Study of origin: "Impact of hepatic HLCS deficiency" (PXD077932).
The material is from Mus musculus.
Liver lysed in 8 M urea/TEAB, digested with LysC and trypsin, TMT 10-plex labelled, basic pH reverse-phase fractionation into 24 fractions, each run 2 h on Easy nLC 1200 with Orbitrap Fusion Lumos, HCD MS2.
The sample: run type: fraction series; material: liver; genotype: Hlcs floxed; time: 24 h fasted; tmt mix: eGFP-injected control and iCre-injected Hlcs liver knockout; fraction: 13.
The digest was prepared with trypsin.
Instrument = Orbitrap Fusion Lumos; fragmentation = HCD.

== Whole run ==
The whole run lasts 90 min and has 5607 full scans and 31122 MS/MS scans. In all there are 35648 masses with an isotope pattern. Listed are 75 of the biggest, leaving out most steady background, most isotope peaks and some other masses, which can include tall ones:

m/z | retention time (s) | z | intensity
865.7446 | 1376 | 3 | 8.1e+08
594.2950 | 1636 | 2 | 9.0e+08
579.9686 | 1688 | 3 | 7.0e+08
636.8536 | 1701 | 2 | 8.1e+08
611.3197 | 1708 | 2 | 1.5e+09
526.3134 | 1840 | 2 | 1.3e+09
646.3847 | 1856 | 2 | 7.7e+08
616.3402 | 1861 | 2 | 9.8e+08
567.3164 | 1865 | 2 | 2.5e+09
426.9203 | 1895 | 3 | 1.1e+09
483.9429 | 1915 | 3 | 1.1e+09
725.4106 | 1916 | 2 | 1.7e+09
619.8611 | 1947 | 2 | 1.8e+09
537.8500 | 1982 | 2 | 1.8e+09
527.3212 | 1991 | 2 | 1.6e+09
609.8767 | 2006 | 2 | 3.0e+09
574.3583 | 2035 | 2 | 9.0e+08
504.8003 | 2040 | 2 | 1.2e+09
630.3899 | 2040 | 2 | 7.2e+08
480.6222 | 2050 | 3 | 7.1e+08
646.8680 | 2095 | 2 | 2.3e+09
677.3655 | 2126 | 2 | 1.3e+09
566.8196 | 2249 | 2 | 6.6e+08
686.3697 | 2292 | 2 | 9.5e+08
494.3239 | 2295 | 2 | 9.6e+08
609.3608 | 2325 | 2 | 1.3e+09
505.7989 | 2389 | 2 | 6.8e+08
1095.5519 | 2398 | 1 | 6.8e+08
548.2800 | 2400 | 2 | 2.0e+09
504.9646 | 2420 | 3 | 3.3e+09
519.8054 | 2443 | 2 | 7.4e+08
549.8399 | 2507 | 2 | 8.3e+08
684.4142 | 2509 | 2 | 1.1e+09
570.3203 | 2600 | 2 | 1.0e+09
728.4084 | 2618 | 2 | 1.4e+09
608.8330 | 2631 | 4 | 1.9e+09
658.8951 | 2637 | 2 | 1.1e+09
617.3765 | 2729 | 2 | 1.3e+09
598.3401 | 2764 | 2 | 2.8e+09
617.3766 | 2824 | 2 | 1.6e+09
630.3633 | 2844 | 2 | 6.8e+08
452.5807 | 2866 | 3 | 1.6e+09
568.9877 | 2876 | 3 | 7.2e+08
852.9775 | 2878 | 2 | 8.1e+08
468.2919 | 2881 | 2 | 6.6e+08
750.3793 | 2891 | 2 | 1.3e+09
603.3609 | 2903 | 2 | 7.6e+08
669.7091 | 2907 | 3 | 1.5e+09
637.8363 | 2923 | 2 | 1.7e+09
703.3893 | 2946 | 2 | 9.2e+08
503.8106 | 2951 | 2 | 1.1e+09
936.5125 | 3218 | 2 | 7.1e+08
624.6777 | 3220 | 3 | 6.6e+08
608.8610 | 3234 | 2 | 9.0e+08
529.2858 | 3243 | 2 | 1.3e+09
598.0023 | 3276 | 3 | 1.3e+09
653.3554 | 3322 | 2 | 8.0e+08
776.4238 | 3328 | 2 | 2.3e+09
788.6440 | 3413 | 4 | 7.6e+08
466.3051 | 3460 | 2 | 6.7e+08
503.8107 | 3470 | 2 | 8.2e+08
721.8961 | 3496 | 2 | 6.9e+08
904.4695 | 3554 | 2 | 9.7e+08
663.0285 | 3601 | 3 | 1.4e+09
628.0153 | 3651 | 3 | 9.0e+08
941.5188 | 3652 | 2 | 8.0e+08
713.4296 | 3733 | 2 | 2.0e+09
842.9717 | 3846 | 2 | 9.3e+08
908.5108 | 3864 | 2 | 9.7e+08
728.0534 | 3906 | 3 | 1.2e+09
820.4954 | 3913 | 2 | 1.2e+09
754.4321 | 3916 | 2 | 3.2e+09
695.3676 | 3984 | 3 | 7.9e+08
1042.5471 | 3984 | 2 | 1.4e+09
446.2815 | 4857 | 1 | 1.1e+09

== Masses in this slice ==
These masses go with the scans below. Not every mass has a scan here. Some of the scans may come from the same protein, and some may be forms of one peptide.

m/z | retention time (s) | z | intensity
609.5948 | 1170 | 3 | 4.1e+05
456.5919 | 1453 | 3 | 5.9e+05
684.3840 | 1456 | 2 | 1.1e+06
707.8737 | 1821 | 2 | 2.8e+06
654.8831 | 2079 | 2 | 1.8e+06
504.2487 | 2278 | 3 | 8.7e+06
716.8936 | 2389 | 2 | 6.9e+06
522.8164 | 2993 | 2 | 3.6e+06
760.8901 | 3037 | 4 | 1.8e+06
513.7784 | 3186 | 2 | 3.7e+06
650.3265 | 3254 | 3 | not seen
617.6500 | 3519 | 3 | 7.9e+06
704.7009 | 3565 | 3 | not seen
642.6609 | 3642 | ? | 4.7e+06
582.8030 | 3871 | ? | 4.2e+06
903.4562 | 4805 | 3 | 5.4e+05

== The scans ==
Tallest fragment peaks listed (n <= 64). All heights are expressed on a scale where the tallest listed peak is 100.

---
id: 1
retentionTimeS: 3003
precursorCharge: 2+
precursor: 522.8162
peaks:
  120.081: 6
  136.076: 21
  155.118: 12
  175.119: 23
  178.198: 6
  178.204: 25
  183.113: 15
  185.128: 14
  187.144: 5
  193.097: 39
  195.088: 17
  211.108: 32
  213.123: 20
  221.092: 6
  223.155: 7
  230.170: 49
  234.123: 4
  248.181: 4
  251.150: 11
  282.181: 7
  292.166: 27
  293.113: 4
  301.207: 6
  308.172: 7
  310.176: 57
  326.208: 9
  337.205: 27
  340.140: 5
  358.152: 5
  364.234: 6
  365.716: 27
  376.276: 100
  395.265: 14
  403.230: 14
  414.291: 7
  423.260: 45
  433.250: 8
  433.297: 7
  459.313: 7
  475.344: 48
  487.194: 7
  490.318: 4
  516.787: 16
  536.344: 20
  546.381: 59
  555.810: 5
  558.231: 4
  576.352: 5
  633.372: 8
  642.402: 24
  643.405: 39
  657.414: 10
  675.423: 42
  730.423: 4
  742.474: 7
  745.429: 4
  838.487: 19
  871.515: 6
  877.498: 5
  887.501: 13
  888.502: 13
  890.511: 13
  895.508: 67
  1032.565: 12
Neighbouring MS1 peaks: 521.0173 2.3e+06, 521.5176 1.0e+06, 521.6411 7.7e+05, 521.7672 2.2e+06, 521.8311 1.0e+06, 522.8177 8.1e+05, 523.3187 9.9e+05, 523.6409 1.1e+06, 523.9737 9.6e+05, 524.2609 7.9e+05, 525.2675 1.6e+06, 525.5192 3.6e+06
Marked peaks:
y1 +R	175.119
y3 +LD	403.230
b1 +(tmt)-A	301.207
b2 +L	414.291
b4 +DL	642.402
cleaved tag	230.170
Top candidate: (tmt)-ALDLLDR 0.40; (tmt)-ALLDVER 0.10; (tmt)-LADLVER 0.10

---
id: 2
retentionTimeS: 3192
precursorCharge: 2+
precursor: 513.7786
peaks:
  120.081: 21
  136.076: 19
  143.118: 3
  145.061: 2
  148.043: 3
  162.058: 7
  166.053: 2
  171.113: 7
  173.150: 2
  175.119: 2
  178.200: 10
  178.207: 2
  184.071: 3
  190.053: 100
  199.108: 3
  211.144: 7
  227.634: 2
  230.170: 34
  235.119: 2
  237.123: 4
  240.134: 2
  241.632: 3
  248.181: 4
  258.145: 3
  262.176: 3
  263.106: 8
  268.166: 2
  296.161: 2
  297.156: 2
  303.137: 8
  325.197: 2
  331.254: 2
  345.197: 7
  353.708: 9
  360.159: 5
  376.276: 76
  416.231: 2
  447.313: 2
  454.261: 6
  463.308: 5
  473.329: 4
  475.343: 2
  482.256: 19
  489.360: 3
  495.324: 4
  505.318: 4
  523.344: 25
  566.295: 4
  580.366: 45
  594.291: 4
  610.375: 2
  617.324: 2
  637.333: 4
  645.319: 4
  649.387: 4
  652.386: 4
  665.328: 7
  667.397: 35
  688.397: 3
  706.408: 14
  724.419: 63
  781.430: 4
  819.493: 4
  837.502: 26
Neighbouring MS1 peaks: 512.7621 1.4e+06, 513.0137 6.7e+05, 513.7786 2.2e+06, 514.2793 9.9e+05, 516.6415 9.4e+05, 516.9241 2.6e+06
Marked peaks:
y1 +K(tmt)	376.276
y2 +F	523.344
y3 +G	580.366
y4 +S	667.397
y5 +G	724.419
y6 +L	837.502
b1 +(ac)-M(ox)	190.053
b2 +L	303.137
b3 +G	360.159
y4-H2O	649.387
y4-H2O^2+	325.197
y5-H2O	706.408
y5-H2O^2+	353.708
y6-H2O	819.493
b3-CH4SO	296.161
a1	162.058
internal LG-CO	143.118
internal GS	145.061
internal LG	171.113
internal LGS-H2O	240.134
internal LGS	258.145
imm(F)	120.081
cleaved tag	230.170
Top candidate: (ac)-M(ox)LGSGFK(tmt) 0.99
Source protein: IST1 homolog (Ist1, Q9CX00)

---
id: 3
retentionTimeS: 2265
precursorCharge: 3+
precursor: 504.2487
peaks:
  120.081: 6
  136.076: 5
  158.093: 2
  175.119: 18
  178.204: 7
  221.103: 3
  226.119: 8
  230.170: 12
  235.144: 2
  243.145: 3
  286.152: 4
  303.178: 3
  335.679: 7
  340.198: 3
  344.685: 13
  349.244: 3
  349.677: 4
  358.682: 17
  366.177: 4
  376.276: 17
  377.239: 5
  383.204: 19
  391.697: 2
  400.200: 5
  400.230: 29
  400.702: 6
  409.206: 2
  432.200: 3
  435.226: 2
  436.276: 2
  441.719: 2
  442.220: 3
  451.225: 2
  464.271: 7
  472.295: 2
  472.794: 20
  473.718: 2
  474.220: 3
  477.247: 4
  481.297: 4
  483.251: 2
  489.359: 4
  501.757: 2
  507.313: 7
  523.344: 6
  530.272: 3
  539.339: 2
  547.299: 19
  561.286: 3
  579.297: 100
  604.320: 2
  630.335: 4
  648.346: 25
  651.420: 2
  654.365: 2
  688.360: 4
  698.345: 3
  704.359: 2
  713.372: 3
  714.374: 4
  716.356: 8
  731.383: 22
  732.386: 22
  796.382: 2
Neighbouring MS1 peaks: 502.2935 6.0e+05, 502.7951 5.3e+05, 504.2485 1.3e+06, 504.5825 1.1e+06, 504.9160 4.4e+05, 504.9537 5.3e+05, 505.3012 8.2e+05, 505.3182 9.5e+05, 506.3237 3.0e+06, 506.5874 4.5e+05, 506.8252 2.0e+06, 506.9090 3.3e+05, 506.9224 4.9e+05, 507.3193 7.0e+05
Marked peaks:
y1 +R	175.119
y2 +Q	303.178
y3 +P	400.230
y4 +F	547.299
y5 +T	648.346
b1 +(tmt)-F	377.239
b2 +S	464.271
b3 +D	579.297
b4 +H	716.356
b4^2+	358.682
b5^2+ +M(ox)	432.200
y1-NH3	158.093
y2-NH3	286.152
y3-NH3	383.204
y4-NH3	530.272
y5-H2O	630.335
y6-CH4SO	731.383
b3-H2O	561.286
b4-H2O	698.345
b4-H2O^2+	349.677
b6-H2O^2+	473.718
a1	349.244
a2	436.276
a4	688.360
internal PQ	226.119
imm(F)	120.081
cleaved tag	230.170
b6-H2O^2+ M+1	474.220
Top candidate: (tmt)-FSDHM(ox)TFPQR 0.99
Source protein: UDP-glucuronosyltransferase 1A6 (Ugt1a6, Q64435)

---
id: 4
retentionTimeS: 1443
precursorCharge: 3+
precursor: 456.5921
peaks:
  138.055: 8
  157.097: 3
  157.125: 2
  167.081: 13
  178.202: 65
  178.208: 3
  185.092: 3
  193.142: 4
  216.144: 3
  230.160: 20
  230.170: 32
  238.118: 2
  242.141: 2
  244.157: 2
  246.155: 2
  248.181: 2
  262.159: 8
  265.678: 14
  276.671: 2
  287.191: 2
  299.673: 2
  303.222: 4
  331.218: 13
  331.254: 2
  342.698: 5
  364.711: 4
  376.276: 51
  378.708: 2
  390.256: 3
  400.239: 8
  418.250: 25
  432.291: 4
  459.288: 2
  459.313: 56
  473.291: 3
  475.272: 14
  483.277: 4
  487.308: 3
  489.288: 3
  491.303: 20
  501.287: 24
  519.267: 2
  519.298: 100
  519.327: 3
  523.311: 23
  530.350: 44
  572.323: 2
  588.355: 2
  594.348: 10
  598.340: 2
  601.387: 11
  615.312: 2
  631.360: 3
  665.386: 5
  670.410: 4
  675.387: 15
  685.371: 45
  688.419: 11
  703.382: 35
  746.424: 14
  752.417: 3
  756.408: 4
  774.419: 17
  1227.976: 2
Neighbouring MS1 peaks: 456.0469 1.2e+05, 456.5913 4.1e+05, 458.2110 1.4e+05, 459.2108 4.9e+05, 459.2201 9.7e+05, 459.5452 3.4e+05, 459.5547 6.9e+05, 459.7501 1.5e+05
Marked peaks:
y1 +K(tmt)	376.276
y2 +M(ox)	523.311
y2^2+	262.159
y3 +A	594.348
y4 +A	665.386
y5 +S	752.417
b1 +(tmt)-T	331.218
b2 +S	418.250
b3 +T	519.298
b5 +PS	703.382
b6 +A	774.419
y2-CH4SO	459.313
y2-CH4SO^2+	230.160
y3-CH4SO	530.350
y4-CH4SO	601.387
y5-CH4SO	688.419
b2-H2O	400.239
b3-H2O	501.287
b4-H2O	598.340
b5-H2O	685.371
b6-H2O	756.408
a1	303.222
a2	390.256
a3	491.303
a5	675.387
a6	746.424
internal PS-CO	157.097
internal PS-H2O	167.081
internal PS	185.092
cleaved tag	230.170
Top candidate: (tmt)-TSTPSAAM(ox)K(tmt) 0.99
Source protein: StAR-related lipid transfer protein 5 (Stard5, Q9EPQ7)

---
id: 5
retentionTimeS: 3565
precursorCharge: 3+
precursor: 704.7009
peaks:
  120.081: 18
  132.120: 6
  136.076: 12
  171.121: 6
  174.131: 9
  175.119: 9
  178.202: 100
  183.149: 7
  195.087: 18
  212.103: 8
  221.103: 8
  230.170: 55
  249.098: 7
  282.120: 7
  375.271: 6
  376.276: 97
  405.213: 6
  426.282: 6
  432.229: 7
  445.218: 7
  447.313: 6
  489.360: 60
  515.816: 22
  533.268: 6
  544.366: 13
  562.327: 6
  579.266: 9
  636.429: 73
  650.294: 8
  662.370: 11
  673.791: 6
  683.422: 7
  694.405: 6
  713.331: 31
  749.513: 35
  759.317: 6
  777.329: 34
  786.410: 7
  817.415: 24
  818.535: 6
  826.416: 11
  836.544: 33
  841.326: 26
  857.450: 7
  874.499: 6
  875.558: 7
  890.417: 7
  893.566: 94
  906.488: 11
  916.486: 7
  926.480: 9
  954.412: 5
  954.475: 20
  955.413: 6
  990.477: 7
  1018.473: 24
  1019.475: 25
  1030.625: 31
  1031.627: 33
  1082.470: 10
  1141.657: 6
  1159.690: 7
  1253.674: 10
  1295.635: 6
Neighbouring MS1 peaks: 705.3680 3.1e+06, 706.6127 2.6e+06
Marked peaks:
y1 +K(tmt)	376.276
y2 +L	489.360
y3 +F	636.429
y4 +L	749.513
y5 +S	836.544
y6 +G	893.566
y7 +H	1030.625
y7^2+	515.816
b3 +(tmt)-GEM(diox)	579.266
b5 +M(ox)D	841.326
b6 +L	954.412
b7 +Q	1082.470
y5-H2O	818.535
y6-H2O	875.558
y8-NH3	1141.657
b5-CH4SO	777.329
b6-CH4SO	890.417
b7-CH4SO	1018.473
internal HG	195.087
internal HGS	282.120
internal GSLF	405.213
imm(F)	120.081
cleaved tag	230.170
b6 M+1	955.413
b7-CH4SO M+1	1019.475
y7 M+1	1031.627
Top candidate: (tmt)-GEM(diox)M(ox)DLQHGSLFLK(tmt) 0.90
Source protein: L-lactate dehydrogenase A chain (Ldha, P06151)

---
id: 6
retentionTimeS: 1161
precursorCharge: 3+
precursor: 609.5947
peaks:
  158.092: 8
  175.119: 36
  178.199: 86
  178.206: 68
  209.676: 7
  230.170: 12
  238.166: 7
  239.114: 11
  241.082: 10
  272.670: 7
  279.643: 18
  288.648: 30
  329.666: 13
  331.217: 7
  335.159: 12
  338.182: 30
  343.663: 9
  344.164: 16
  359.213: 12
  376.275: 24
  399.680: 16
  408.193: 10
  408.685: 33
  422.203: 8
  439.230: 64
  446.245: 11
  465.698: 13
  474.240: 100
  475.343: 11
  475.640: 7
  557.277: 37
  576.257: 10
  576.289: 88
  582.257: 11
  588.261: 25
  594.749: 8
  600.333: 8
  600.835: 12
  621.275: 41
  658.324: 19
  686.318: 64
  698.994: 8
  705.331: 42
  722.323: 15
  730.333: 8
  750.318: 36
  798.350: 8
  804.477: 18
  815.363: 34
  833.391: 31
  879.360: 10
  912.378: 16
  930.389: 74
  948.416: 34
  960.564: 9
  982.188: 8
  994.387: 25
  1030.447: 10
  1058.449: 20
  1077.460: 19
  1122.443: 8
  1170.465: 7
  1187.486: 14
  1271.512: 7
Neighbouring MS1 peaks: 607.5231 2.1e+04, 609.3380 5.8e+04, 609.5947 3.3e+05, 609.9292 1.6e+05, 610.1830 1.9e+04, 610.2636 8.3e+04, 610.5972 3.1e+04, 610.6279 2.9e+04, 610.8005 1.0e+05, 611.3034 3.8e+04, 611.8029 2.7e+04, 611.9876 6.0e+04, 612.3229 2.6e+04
Marked peaks:
y1 +R	175.119
y2 +Y	338.182
y3 +T	439.230
y4 +H	576.289
y4^2+	288.648
y5 +E	705.331
y6 +Q	833.391
y7 +D	948.416
y8 +E	1077.460
b1 +(tmt)-E	359.213
b2 +D	474.240
b3 +M(ox)	621.275
b4 +E	750.318
b5 +E	879.360
b6 +D	994.387
b7 +Q	1122.443
y1-NH3	158.092
y3-NH3	422.203
y4-H2O^2+	279.643
y5-H2O^2+	344.164
y6-H2O^2+	408.193
y6-NH3^2+	408.685
y9-H2O^2+	594.749
b3-CH4SO	557.277
b4-CH4SO	686.318
b5-CH4SO	815.363
b6-CH4SO	930.389
b7-CH4SO	1058.449
b8-CH4SO	1187.486
a1	331.217
a2	446.245
a4	722.323
p-CH4SO^3+	588.261
internal HT	239.114
cleaved tag	230.170
Top candidate: (tmt)-EDM(ox)EEDQEHTYR 0.99
Source protein: Transmembrane 9 superfamily member 4 (Tm9sf4, Q8BH24)

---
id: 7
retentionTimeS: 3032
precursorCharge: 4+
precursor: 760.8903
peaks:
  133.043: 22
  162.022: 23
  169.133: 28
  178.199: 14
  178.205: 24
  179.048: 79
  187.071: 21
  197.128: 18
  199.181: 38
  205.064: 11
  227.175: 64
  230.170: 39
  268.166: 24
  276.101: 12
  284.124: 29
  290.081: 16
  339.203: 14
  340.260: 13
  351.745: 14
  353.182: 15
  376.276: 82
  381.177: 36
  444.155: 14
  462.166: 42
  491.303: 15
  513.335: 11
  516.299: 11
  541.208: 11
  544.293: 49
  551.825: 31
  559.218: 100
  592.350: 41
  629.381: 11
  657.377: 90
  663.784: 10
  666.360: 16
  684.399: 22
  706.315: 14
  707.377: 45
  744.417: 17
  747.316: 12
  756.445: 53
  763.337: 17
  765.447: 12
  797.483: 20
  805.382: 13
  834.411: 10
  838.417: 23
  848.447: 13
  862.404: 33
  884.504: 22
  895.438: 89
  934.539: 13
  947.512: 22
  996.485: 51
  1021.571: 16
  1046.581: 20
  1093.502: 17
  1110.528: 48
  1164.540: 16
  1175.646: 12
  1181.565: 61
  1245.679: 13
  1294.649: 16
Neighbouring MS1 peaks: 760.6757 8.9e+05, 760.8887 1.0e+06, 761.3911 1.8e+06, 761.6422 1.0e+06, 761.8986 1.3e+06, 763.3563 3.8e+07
Marked peaks:
y1 +K(tmt)	376.276
y2 +H	513.335
y4 +NG	684.399
y5 +L	797.483
y6 +H	934.539
y7 +S	1021.571
b3 +(tmt)-ENA	544.293
b4 +L	657.377
b5 +V	756.445
b6 +Q	884.504
y9-CH4SO	1175.646
a3	516.299
a4	629.381
internal QM(ox)AD	462.166
cleaved tag	230.170
Top candidate: (tmt)-ENALVQM(ox)ADGSQAQLAM(ox)SHLNGHK(tmt) 0.90
Source protein: Polypyrimidine tract-binding protein 1 (Ptbp1, P17225)

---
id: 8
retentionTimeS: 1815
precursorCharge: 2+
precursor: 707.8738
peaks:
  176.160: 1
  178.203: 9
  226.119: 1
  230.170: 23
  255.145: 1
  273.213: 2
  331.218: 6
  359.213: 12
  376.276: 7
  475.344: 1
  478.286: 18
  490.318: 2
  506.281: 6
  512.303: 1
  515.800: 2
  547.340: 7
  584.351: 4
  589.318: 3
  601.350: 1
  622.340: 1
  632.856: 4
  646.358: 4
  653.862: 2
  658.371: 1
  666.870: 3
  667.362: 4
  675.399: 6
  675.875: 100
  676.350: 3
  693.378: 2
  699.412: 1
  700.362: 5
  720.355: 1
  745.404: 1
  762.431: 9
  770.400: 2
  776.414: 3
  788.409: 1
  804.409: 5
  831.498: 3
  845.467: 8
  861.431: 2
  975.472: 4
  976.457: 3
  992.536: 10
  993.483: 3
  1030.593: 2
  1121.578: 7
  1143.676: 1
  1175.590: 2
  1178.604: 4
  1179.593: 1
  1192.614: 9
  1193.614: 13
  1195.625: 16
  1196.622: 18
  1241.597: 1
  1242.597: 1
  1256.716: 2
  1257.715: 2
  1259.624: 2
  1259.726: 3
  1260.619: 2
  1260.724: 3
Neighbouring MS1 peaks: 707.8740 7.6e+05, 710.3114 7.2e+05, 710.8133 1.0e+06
Marked peaks:
y1 +K(tmt)	376.276
y2 +N	490.318
y3 +G	547.340
y4 +Q	675.399
y5 +S	762.431
b1 +(tmt)-E	359.213
b2 +F	506.281
y4-NH3	658.371
y5-NH3	745.404
y6-CH4SO	845.467
y7-CH4SO	992.536
b3-CH4SO	589.318
b4-CH4SO	676.350
b5-CH4SO	804.409
b6-CH4SO	861.431
b7-CH4SO	975.472
a1	331.218
a2	478.286
p-CH4SO^2+	675.875
cleaved tag	230.170
Top candidate: (tmt)-EFM(ox)SQGNK(tmt) 0.99
Source protein: Complement C1r-A subcomponent (C1ra, Q8CG16) (or a close relative)

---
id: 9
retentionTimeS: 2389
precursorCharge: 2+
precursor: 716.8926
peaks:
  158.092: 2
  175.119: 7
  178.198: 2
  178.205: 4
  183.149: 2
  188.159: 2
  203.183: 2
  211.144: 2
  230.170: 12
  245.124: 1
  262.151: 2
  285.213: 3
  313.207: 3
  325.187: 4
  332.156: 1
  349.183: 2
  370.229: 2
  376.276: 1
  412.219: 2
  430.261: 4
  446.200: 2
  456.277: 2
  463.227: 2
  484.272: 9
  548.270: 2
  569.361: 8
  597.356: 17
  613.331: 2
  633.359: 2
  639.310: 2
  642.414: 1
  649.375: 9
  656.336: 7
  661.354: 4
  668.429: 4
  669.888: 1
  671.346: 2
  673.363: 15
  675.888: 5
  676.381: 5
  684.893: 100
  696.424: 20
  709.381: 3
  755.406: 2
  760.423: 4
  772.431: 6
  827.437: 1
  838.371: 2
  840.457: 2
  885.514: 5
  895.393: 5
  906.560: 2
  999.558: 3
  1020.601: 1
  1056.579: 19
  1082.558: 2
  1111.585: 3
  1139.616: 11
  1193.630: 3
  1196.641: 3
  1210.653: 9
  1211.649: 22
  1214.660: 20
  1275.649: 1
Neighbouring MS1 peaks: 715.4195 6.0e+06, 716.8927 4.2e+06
Marked peaks:
y1 +R	175.119
y2 +S	262.151
y3 +S	349.183
y4 +N	463.227
y6 +PL	673.363
y7 +V	772.431
y8 +I	885.514
y9 +N	999.558
y10 +G	1056.579
b3 +(tmt)-M(ox)GN	548.270
b4 +I	661.354
b5 +V	760.423
y1-NH3	158.092
y2-NH3	245.124
y3-NH3	332.156
y4-NH3	446.200
y6-NH3	656.336
y7-NH3	755.406
b2-CH4SO	370.229
b3-CH4SO	484.272
b4-CH4SO	597.356
b5-CH4SO	696.424
b7-CH4SO	906.560
b8-CH4SO	1020.601
a4	633.359
p-CH4SO^2+	684.893
internal PLN	325.187
internal PLNS	412.219
cleaved tag	230.170
Top candidate: (tmt)-M(ox)GNIVPLNSSR 0.99
Source protein: Cytochrome P450 2J5 (Cyp2j5, O54749)

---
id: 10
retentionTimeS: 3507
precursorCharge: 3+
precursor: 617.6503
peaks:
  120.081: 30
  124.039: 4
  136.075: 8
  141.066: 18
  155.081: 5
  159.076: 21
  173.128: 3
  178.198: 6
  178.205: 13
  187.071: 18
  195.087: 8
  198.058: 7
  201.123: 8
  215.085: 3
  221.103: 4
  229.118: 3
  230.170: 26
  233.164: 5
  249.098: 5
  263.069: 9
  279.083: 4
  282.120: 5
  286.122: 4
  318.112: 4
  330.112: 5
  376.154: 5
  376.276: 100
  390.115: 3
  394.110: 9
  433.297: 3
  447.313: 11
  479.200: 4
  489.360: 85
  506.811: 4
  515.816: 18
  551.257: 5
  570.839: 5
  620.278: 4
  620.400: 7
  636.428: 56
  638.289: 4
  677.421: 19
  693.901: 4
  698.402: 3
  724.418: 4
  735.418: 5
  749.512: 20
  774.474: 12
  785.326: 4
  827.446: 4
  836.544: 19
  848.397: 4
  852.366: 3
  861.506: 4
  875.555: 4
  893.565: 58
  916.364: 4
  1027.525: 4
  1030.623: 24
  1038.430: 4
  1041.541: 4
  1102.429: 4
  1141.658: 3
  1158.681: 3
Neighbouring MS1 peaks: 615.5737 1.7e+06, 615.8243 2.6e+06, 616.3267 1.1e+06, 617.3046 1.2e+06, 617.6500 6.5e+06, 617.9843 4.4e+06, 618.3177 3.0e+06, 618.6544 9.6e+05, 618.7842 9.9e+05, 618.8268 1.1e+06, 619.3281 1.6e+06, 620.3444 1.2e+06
Relative to scan 5, the neutral mass is about 261.15 Da lighter. Recurring here: scan 5's y1, y2, y3, y4, y5, y6, y7 and y7^2+. Moved by the same mass: scan 5's b3 to 318.112.
Marked peaks:
y1 +K(tmt)	376.276
y2 +L	489.360
y3 +F	636.428
y4 +L	749.512
y5 +S	836.544
y6 +G	893.565
y7 +H	1030.623
y7^2+	515.816
y8 +Q	1158.681
y10^2+ +DL	693.901
b2 +GE	187.071
b3 +M	318.112
b10	1102.429
y6-H2O	875.555
y7-H2O^2+	506.811
y8-NH3	1141.658
y8-H2O^2+	570.839
b10-CH4SO	1038.430
a2	159.076
internal SL-CO	173.128
internal HG	195.087
internal SL	201.123
internal DL	229.118
internal M(ox)D	263.069
internal MM(ox)	279.083
internal HGS	282.120
internal M(ox)DL	376.154
internal MM(ox)D	394.110
imm(F)	120.081
cleaved tag	230.170
Top candidate: GEMM(ox)DLQHGSLFLK(tmt) 0.95
Source protein: L-lactate dehydrogenase A chain (Ldha, P06151)

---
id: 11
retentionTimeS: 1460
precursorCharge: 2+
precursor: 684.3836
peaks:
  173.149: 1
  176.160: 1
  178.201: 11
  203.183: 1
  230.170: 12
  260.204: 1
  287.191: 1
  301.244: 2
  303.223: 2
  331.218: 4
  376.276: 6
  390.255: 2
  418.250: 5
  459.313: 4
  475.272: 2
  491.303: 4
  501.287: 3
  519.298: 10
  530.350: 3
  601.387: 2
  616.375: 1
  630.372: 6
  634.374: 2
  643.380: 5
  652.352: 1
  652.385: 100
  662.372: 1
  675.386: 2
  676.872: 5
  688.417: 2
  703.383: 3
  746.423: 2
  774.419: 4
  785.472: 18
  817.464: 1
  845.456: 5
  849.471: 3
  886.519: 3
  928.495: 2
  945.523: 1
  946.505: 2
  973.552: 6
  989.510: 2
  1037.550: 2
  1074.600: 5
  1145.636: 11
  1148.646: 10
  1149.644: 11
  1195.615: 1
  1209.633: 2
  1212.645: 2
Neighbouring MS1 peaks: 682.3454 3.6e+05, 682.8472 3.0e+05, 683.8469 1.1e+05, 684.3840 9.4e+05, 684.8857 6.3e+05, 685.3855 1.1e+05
The same neutral mass as scan 4, at another charge and at about the same time. Shared peaks include that scan's b1, b2, b3, b5, b6 and y1.
Marked peaks:
y1 +K(tmt)	376.276
y6	849.471
y8 +ST	1037.550
b1 +(tmt)-T	331.218
b2 +S	418.250
b3 +T	519.298
b5 +PS	703.383
b6 +A	774.419
b7 +A	845.456
y2-CH4SO	459.313
y3-CH4SO	530.350
y4-CH4SO	601.387
y5-CH4SO	688.417
y6-CH4SO	785.472
y7-CH4SO	886.519
y8-CH4SO	973.552
b3-H2O	501.287
b8-CH4SO	928.495
a1	303.223
a2	390.255
a3	491.303
a5	675.386
a6	746.423
a7	817.464
p-CH4SO^2+	652.385
cleaved tag	230.170
Top candidate: (tmt)-TSTPSAAM(ox)K(tmt) 0.99
Source protein: StAR-related lipid transfer protein 5 (Stard5, Q9EPQ7)

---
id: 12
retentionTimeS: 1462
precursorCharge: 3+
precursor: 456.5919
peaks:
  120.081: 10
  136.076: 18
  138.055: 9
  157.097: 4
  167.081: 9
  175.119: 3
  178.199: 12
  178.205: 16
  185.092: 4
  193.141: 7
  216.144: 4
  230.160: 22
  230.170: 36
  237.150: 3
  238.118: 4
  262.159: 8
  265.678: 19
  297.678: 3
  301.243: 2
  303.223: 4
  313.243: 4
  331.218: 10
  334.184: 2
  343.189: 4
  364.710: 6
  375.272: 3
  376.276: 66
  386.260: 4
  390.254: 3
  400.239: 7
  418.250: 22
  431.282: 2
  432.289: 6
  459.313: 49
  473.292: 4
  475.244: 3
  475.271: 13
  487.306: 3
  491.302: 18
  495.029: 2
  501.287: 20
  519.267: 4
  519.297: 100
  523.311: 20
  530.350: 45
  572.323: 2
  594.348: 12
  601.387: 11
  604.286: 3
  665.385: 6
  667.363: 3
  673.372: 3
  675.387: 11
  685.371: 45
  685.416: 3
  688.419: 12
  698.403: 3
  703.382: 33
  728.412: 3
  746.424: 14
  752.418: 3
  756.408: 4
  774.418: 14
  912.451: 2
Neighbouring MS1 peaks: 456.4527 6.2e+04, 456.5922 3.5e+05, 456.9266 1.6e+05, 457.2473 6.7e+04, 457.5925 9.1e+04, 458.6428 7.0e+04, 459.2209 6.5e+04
The same precursor as scan 4 and at about the same time. Recurring here: that scan's b5, b6, y1, y2, y2^2+, y3, y4 and y5.
Marked peaks:
y1 +K(tmt)	376.276
y2 +M(ox)	523.311
y2^2+	262.159
y3 +A	594.348
y3^2+	297.678
y4 +A	665.385
y5 +S	752.418
b1 +(tmt)-T	331.218
b2 +S	418.250
b3 +T	519.297
b5 +PS	703.382
b6 +A	774.418
y2-CH4SO	459.313
y2-CH4SO^2+	230.160
y3-CH4SO	530.350
y3-CH4SO^2+	265.678
y4-CH4SO	601.387
y5-CH4SO	688.419
b2-H2O	400.239
b3-H2O	501.287
b5-H2O	685.371
b6-H2O	756.408
a1	303.223
a2	390.254
a3	491.302
a5	675.387
a6	746.424
internal PS-CO	157.097
internal PS-H2O	167.081
internal PS	185.092
cleaved tag	230.170
Top candidate: (tmt)-TSTPSAAM(ox)K(tmt) 0.99
Source protein: StAR-related lipid transfer protein 5 (Stard5, Q9EPQ7)

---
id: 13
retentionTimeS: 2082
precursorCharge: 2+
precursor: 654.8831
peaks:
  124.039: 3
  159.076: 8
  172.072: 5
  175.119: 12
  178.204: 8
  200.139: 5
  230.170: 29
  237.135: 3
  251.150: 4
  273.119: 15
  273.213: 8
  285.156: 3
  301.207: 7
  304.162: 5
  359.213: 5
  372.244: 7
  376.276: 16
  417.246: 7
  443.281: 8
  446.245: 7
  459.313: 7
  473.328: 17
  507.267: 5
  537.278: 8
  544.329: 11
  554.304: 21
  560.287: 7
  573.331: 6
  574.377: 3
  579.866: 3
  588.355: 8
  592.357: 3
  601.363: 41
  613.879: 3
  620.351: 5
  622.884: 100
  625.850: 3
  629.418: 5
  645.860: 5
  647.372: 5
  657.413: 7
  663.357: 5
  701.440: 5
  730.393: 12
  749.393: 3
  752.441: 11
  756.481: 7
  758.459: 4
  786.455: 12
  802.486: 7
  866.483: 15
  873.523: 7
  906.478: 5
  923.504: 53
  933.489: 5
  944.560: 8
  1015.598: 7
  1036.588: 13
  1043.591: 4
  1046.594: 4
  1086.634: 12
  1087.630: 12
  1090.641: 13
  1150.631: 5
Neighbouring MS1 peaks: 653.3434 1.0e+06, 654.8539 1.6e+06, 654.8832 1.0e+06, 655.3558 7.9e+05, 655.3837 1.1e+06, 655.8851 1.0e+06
Marked peaks:
y1 +K(tmt)	376.276
y5	866.483
b1 +(tmt)-A	301.207
b2 +A	372.244
b3 +A	443.281
b4 +T	544.329
b5 +I	657.413
b6 +E	786.455
b7 +M(ox)	933.489
y2-CH4SO	459.313
y3-CH4SO	588.355
y4-CH4SO	701.440
y5-CH4SO	802.486
y6-CH4SO	873.523
y7-CH4SO	944.560
a1	273.213
a5	629.418
a6	758.459
p-CH4SO^2+	622.884
cleaved tag	230.170
Top candidate: (tmt)-AAATIEM(ox)K(tmt) 0.90
Source protein: Peptidylprolyl isomerase domain and WD repeat-containing protein 1 (Ppwd1, Q8CEC6)

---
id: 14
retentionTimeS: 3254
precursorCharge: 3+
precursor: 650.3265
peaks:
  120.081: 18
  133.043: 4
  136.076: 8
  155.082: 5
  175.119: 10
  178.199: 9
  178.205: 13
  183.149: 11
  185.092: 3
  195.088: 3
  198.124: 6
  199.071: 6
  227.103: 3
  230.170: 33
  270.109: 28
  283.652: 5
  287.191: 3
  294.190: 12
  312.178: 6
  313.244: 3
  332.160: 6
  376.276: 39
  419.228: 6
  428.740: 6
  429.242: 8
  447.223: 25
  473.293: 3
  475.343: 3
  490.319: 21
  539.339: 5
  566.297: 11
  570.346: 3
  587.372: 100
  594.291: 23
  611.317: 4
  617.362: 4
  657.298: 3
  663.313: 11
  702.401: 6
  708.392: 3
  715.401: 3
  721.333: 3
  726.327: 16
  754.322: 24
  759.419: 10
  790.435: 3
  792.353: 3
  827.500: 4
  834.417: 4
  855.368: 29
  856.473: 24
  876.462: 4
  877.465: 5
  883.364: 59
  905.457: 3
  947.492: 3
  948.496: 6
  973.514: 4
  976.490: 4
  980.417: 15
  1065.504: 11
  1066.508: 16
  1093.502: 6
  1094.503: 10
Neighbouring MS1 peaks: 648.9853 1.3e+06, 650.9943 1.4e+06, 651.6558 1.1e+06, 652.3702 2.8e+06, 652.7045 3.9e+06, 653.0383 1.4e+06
Marked peaks:
y1 +K(tmt)	376.276
y2 +N	490.319
y3 +P	587.372
y3^2+	294.190
y4 +D	702.401
y5 +G	759.419
y6 +P	856.473
y6^2+	428.740
b1 +(tmt)-G	287.191
b2 +C(cam)	447.223
b3 +F	594.291
b4 +C(cam)	754.322
b5 +E	883.364
b6 +P	980.417
b7 +L	1093.502
y2-NH3	473.293
y3-NH3	570.346
a2	419.228
a3	566.297
a4	726.327
a5	855.368
a7	1065.504
internal PG	155.082
internal EP	227.103
internal PGD	270.109
imm(F)	120.081
imm(C(cam))	133.043
cleaved tag	230.170
Top candidate: (tmt)-GC(cam)FC(cam)EPLPGDPNK(tmt) 0.99
Source protein: StAR-related lipid transfer protein 5 (Stard5, Q9EPQ7)

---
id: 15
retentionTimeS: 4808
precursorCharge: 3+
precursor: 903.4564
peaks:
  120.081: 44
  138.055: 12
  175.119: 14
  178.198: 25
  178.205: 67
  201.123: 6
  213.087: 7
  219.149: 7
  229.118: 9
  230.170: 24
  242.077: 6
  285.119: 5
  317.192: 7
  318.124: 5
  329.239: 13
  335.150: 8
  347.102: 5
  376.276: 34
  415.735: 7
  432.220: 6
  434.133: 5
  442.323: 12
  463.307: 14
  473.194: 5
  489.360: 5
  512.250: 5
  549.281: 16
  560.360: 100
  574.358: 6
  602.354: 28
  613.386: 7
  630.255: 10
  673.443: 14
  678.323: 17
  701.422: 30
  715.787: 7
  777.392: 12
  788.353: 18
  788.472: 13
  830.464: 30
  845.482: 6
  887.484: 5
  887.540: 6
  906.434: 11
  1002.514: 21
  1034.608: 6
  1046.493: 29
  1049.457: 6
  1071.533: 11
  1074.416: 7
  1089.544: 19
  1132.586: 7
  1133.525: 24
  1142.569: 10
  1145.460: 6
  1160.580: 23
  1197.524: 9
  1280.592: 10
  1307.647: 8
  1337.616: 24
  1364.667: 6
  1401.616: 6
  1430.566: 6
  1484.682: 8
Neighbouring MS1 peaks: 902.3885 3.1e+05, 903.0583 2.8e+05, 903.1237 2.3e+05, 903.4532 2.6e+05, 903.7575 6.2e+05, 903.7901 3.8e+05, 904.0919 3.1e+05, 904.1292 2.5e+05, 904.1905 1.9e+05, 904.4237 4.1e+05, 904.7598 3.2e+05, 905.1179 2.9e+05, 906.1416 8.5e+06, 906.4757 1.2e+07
Marked peaks: -
Top candidate: unidentified
Some peaks fit a peptide that may have been co-isolated: (tmt)-VIC(cam)VEGDSAFGFSGM(ox)EVETIC(cam)R, charge 3, m/z 903.42; its peaks: y1 175.119, y2 335.150, b2 442.323, y4 549.281, b3 602.354, y5 678.323, b4 701.422, y6 777.392, b5 830.464, b6 887.484, y7 906.434, b7 1002.514, b8 1089.544, b9 1160.580, y10 1197.524, b10 1307.647, b11 1364.667, y12 1401.616

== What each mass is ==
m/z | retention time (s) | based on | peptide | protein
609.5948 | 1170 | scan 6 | (tmt)-EDM(ox)EEDQEHTYR | Tm9sf4
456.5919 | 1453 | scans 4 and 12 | (tmt)-TSTPSAAM(ox)K(tmt) | Stard5
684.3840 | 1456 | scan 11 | (tmt)-TSTPSAAM(ox)K(tmt) | Stard5
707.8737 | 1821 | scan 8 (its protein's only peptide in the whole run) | (tmt)-EFM(ox)SQGNK(tmt) | C1ra (or a close relative) (rests on one peptide)
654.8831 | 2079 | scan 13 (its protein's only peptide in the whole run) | (tmt)-AAATIEM(ox)K(tmt) | Ppwd1 (rests on one peptide)
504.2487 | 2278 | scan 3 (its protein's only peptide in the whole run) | (tmt)-FSDHM(ox)TFPQR | Ugt1a6 (rests on one peptide)
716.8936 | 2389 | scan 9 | (tmt)-M(ox)GNIVPLNSSR | Cyp2j5
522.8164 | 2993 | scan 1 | (tmt)-ALDLLDR (only a guess) | -
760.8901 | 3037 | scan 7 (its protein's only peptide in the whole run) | (tmt)-ENALVQM(ox)ADGSQAQLAM(ox)SHLNGHK(tmt) | Ptbp1 (rests on one peptide)
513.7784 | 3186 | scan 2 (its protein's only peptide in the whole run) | (ac)-M(ox)LGSGFK(tmt) | Ist1 (rests on one peptide)
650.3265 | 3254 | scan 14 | (tmt)-GC(cam)FC(cam)EPLPGDPNK(tmt) | Stard5
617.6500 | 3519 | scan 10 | GEMM(ox)DLQHGSLFLK(tmt) | Ldha
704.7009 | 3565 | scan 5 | (tmt)-GEM(diox)M(ox)DLQHGSLFLK(tmt) | Ldha
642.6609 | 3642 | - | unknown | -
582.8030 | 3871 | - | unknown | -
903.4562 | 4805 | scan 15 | unknown | -

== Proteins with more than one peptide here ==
- Scans 4, 11, 12 and 14: 2 peptides of StAR-related lipid transfer protein 5 (Stard5, Q9EPQ7). These scans cover residues 101-109 and 157-169 of its 213 residues.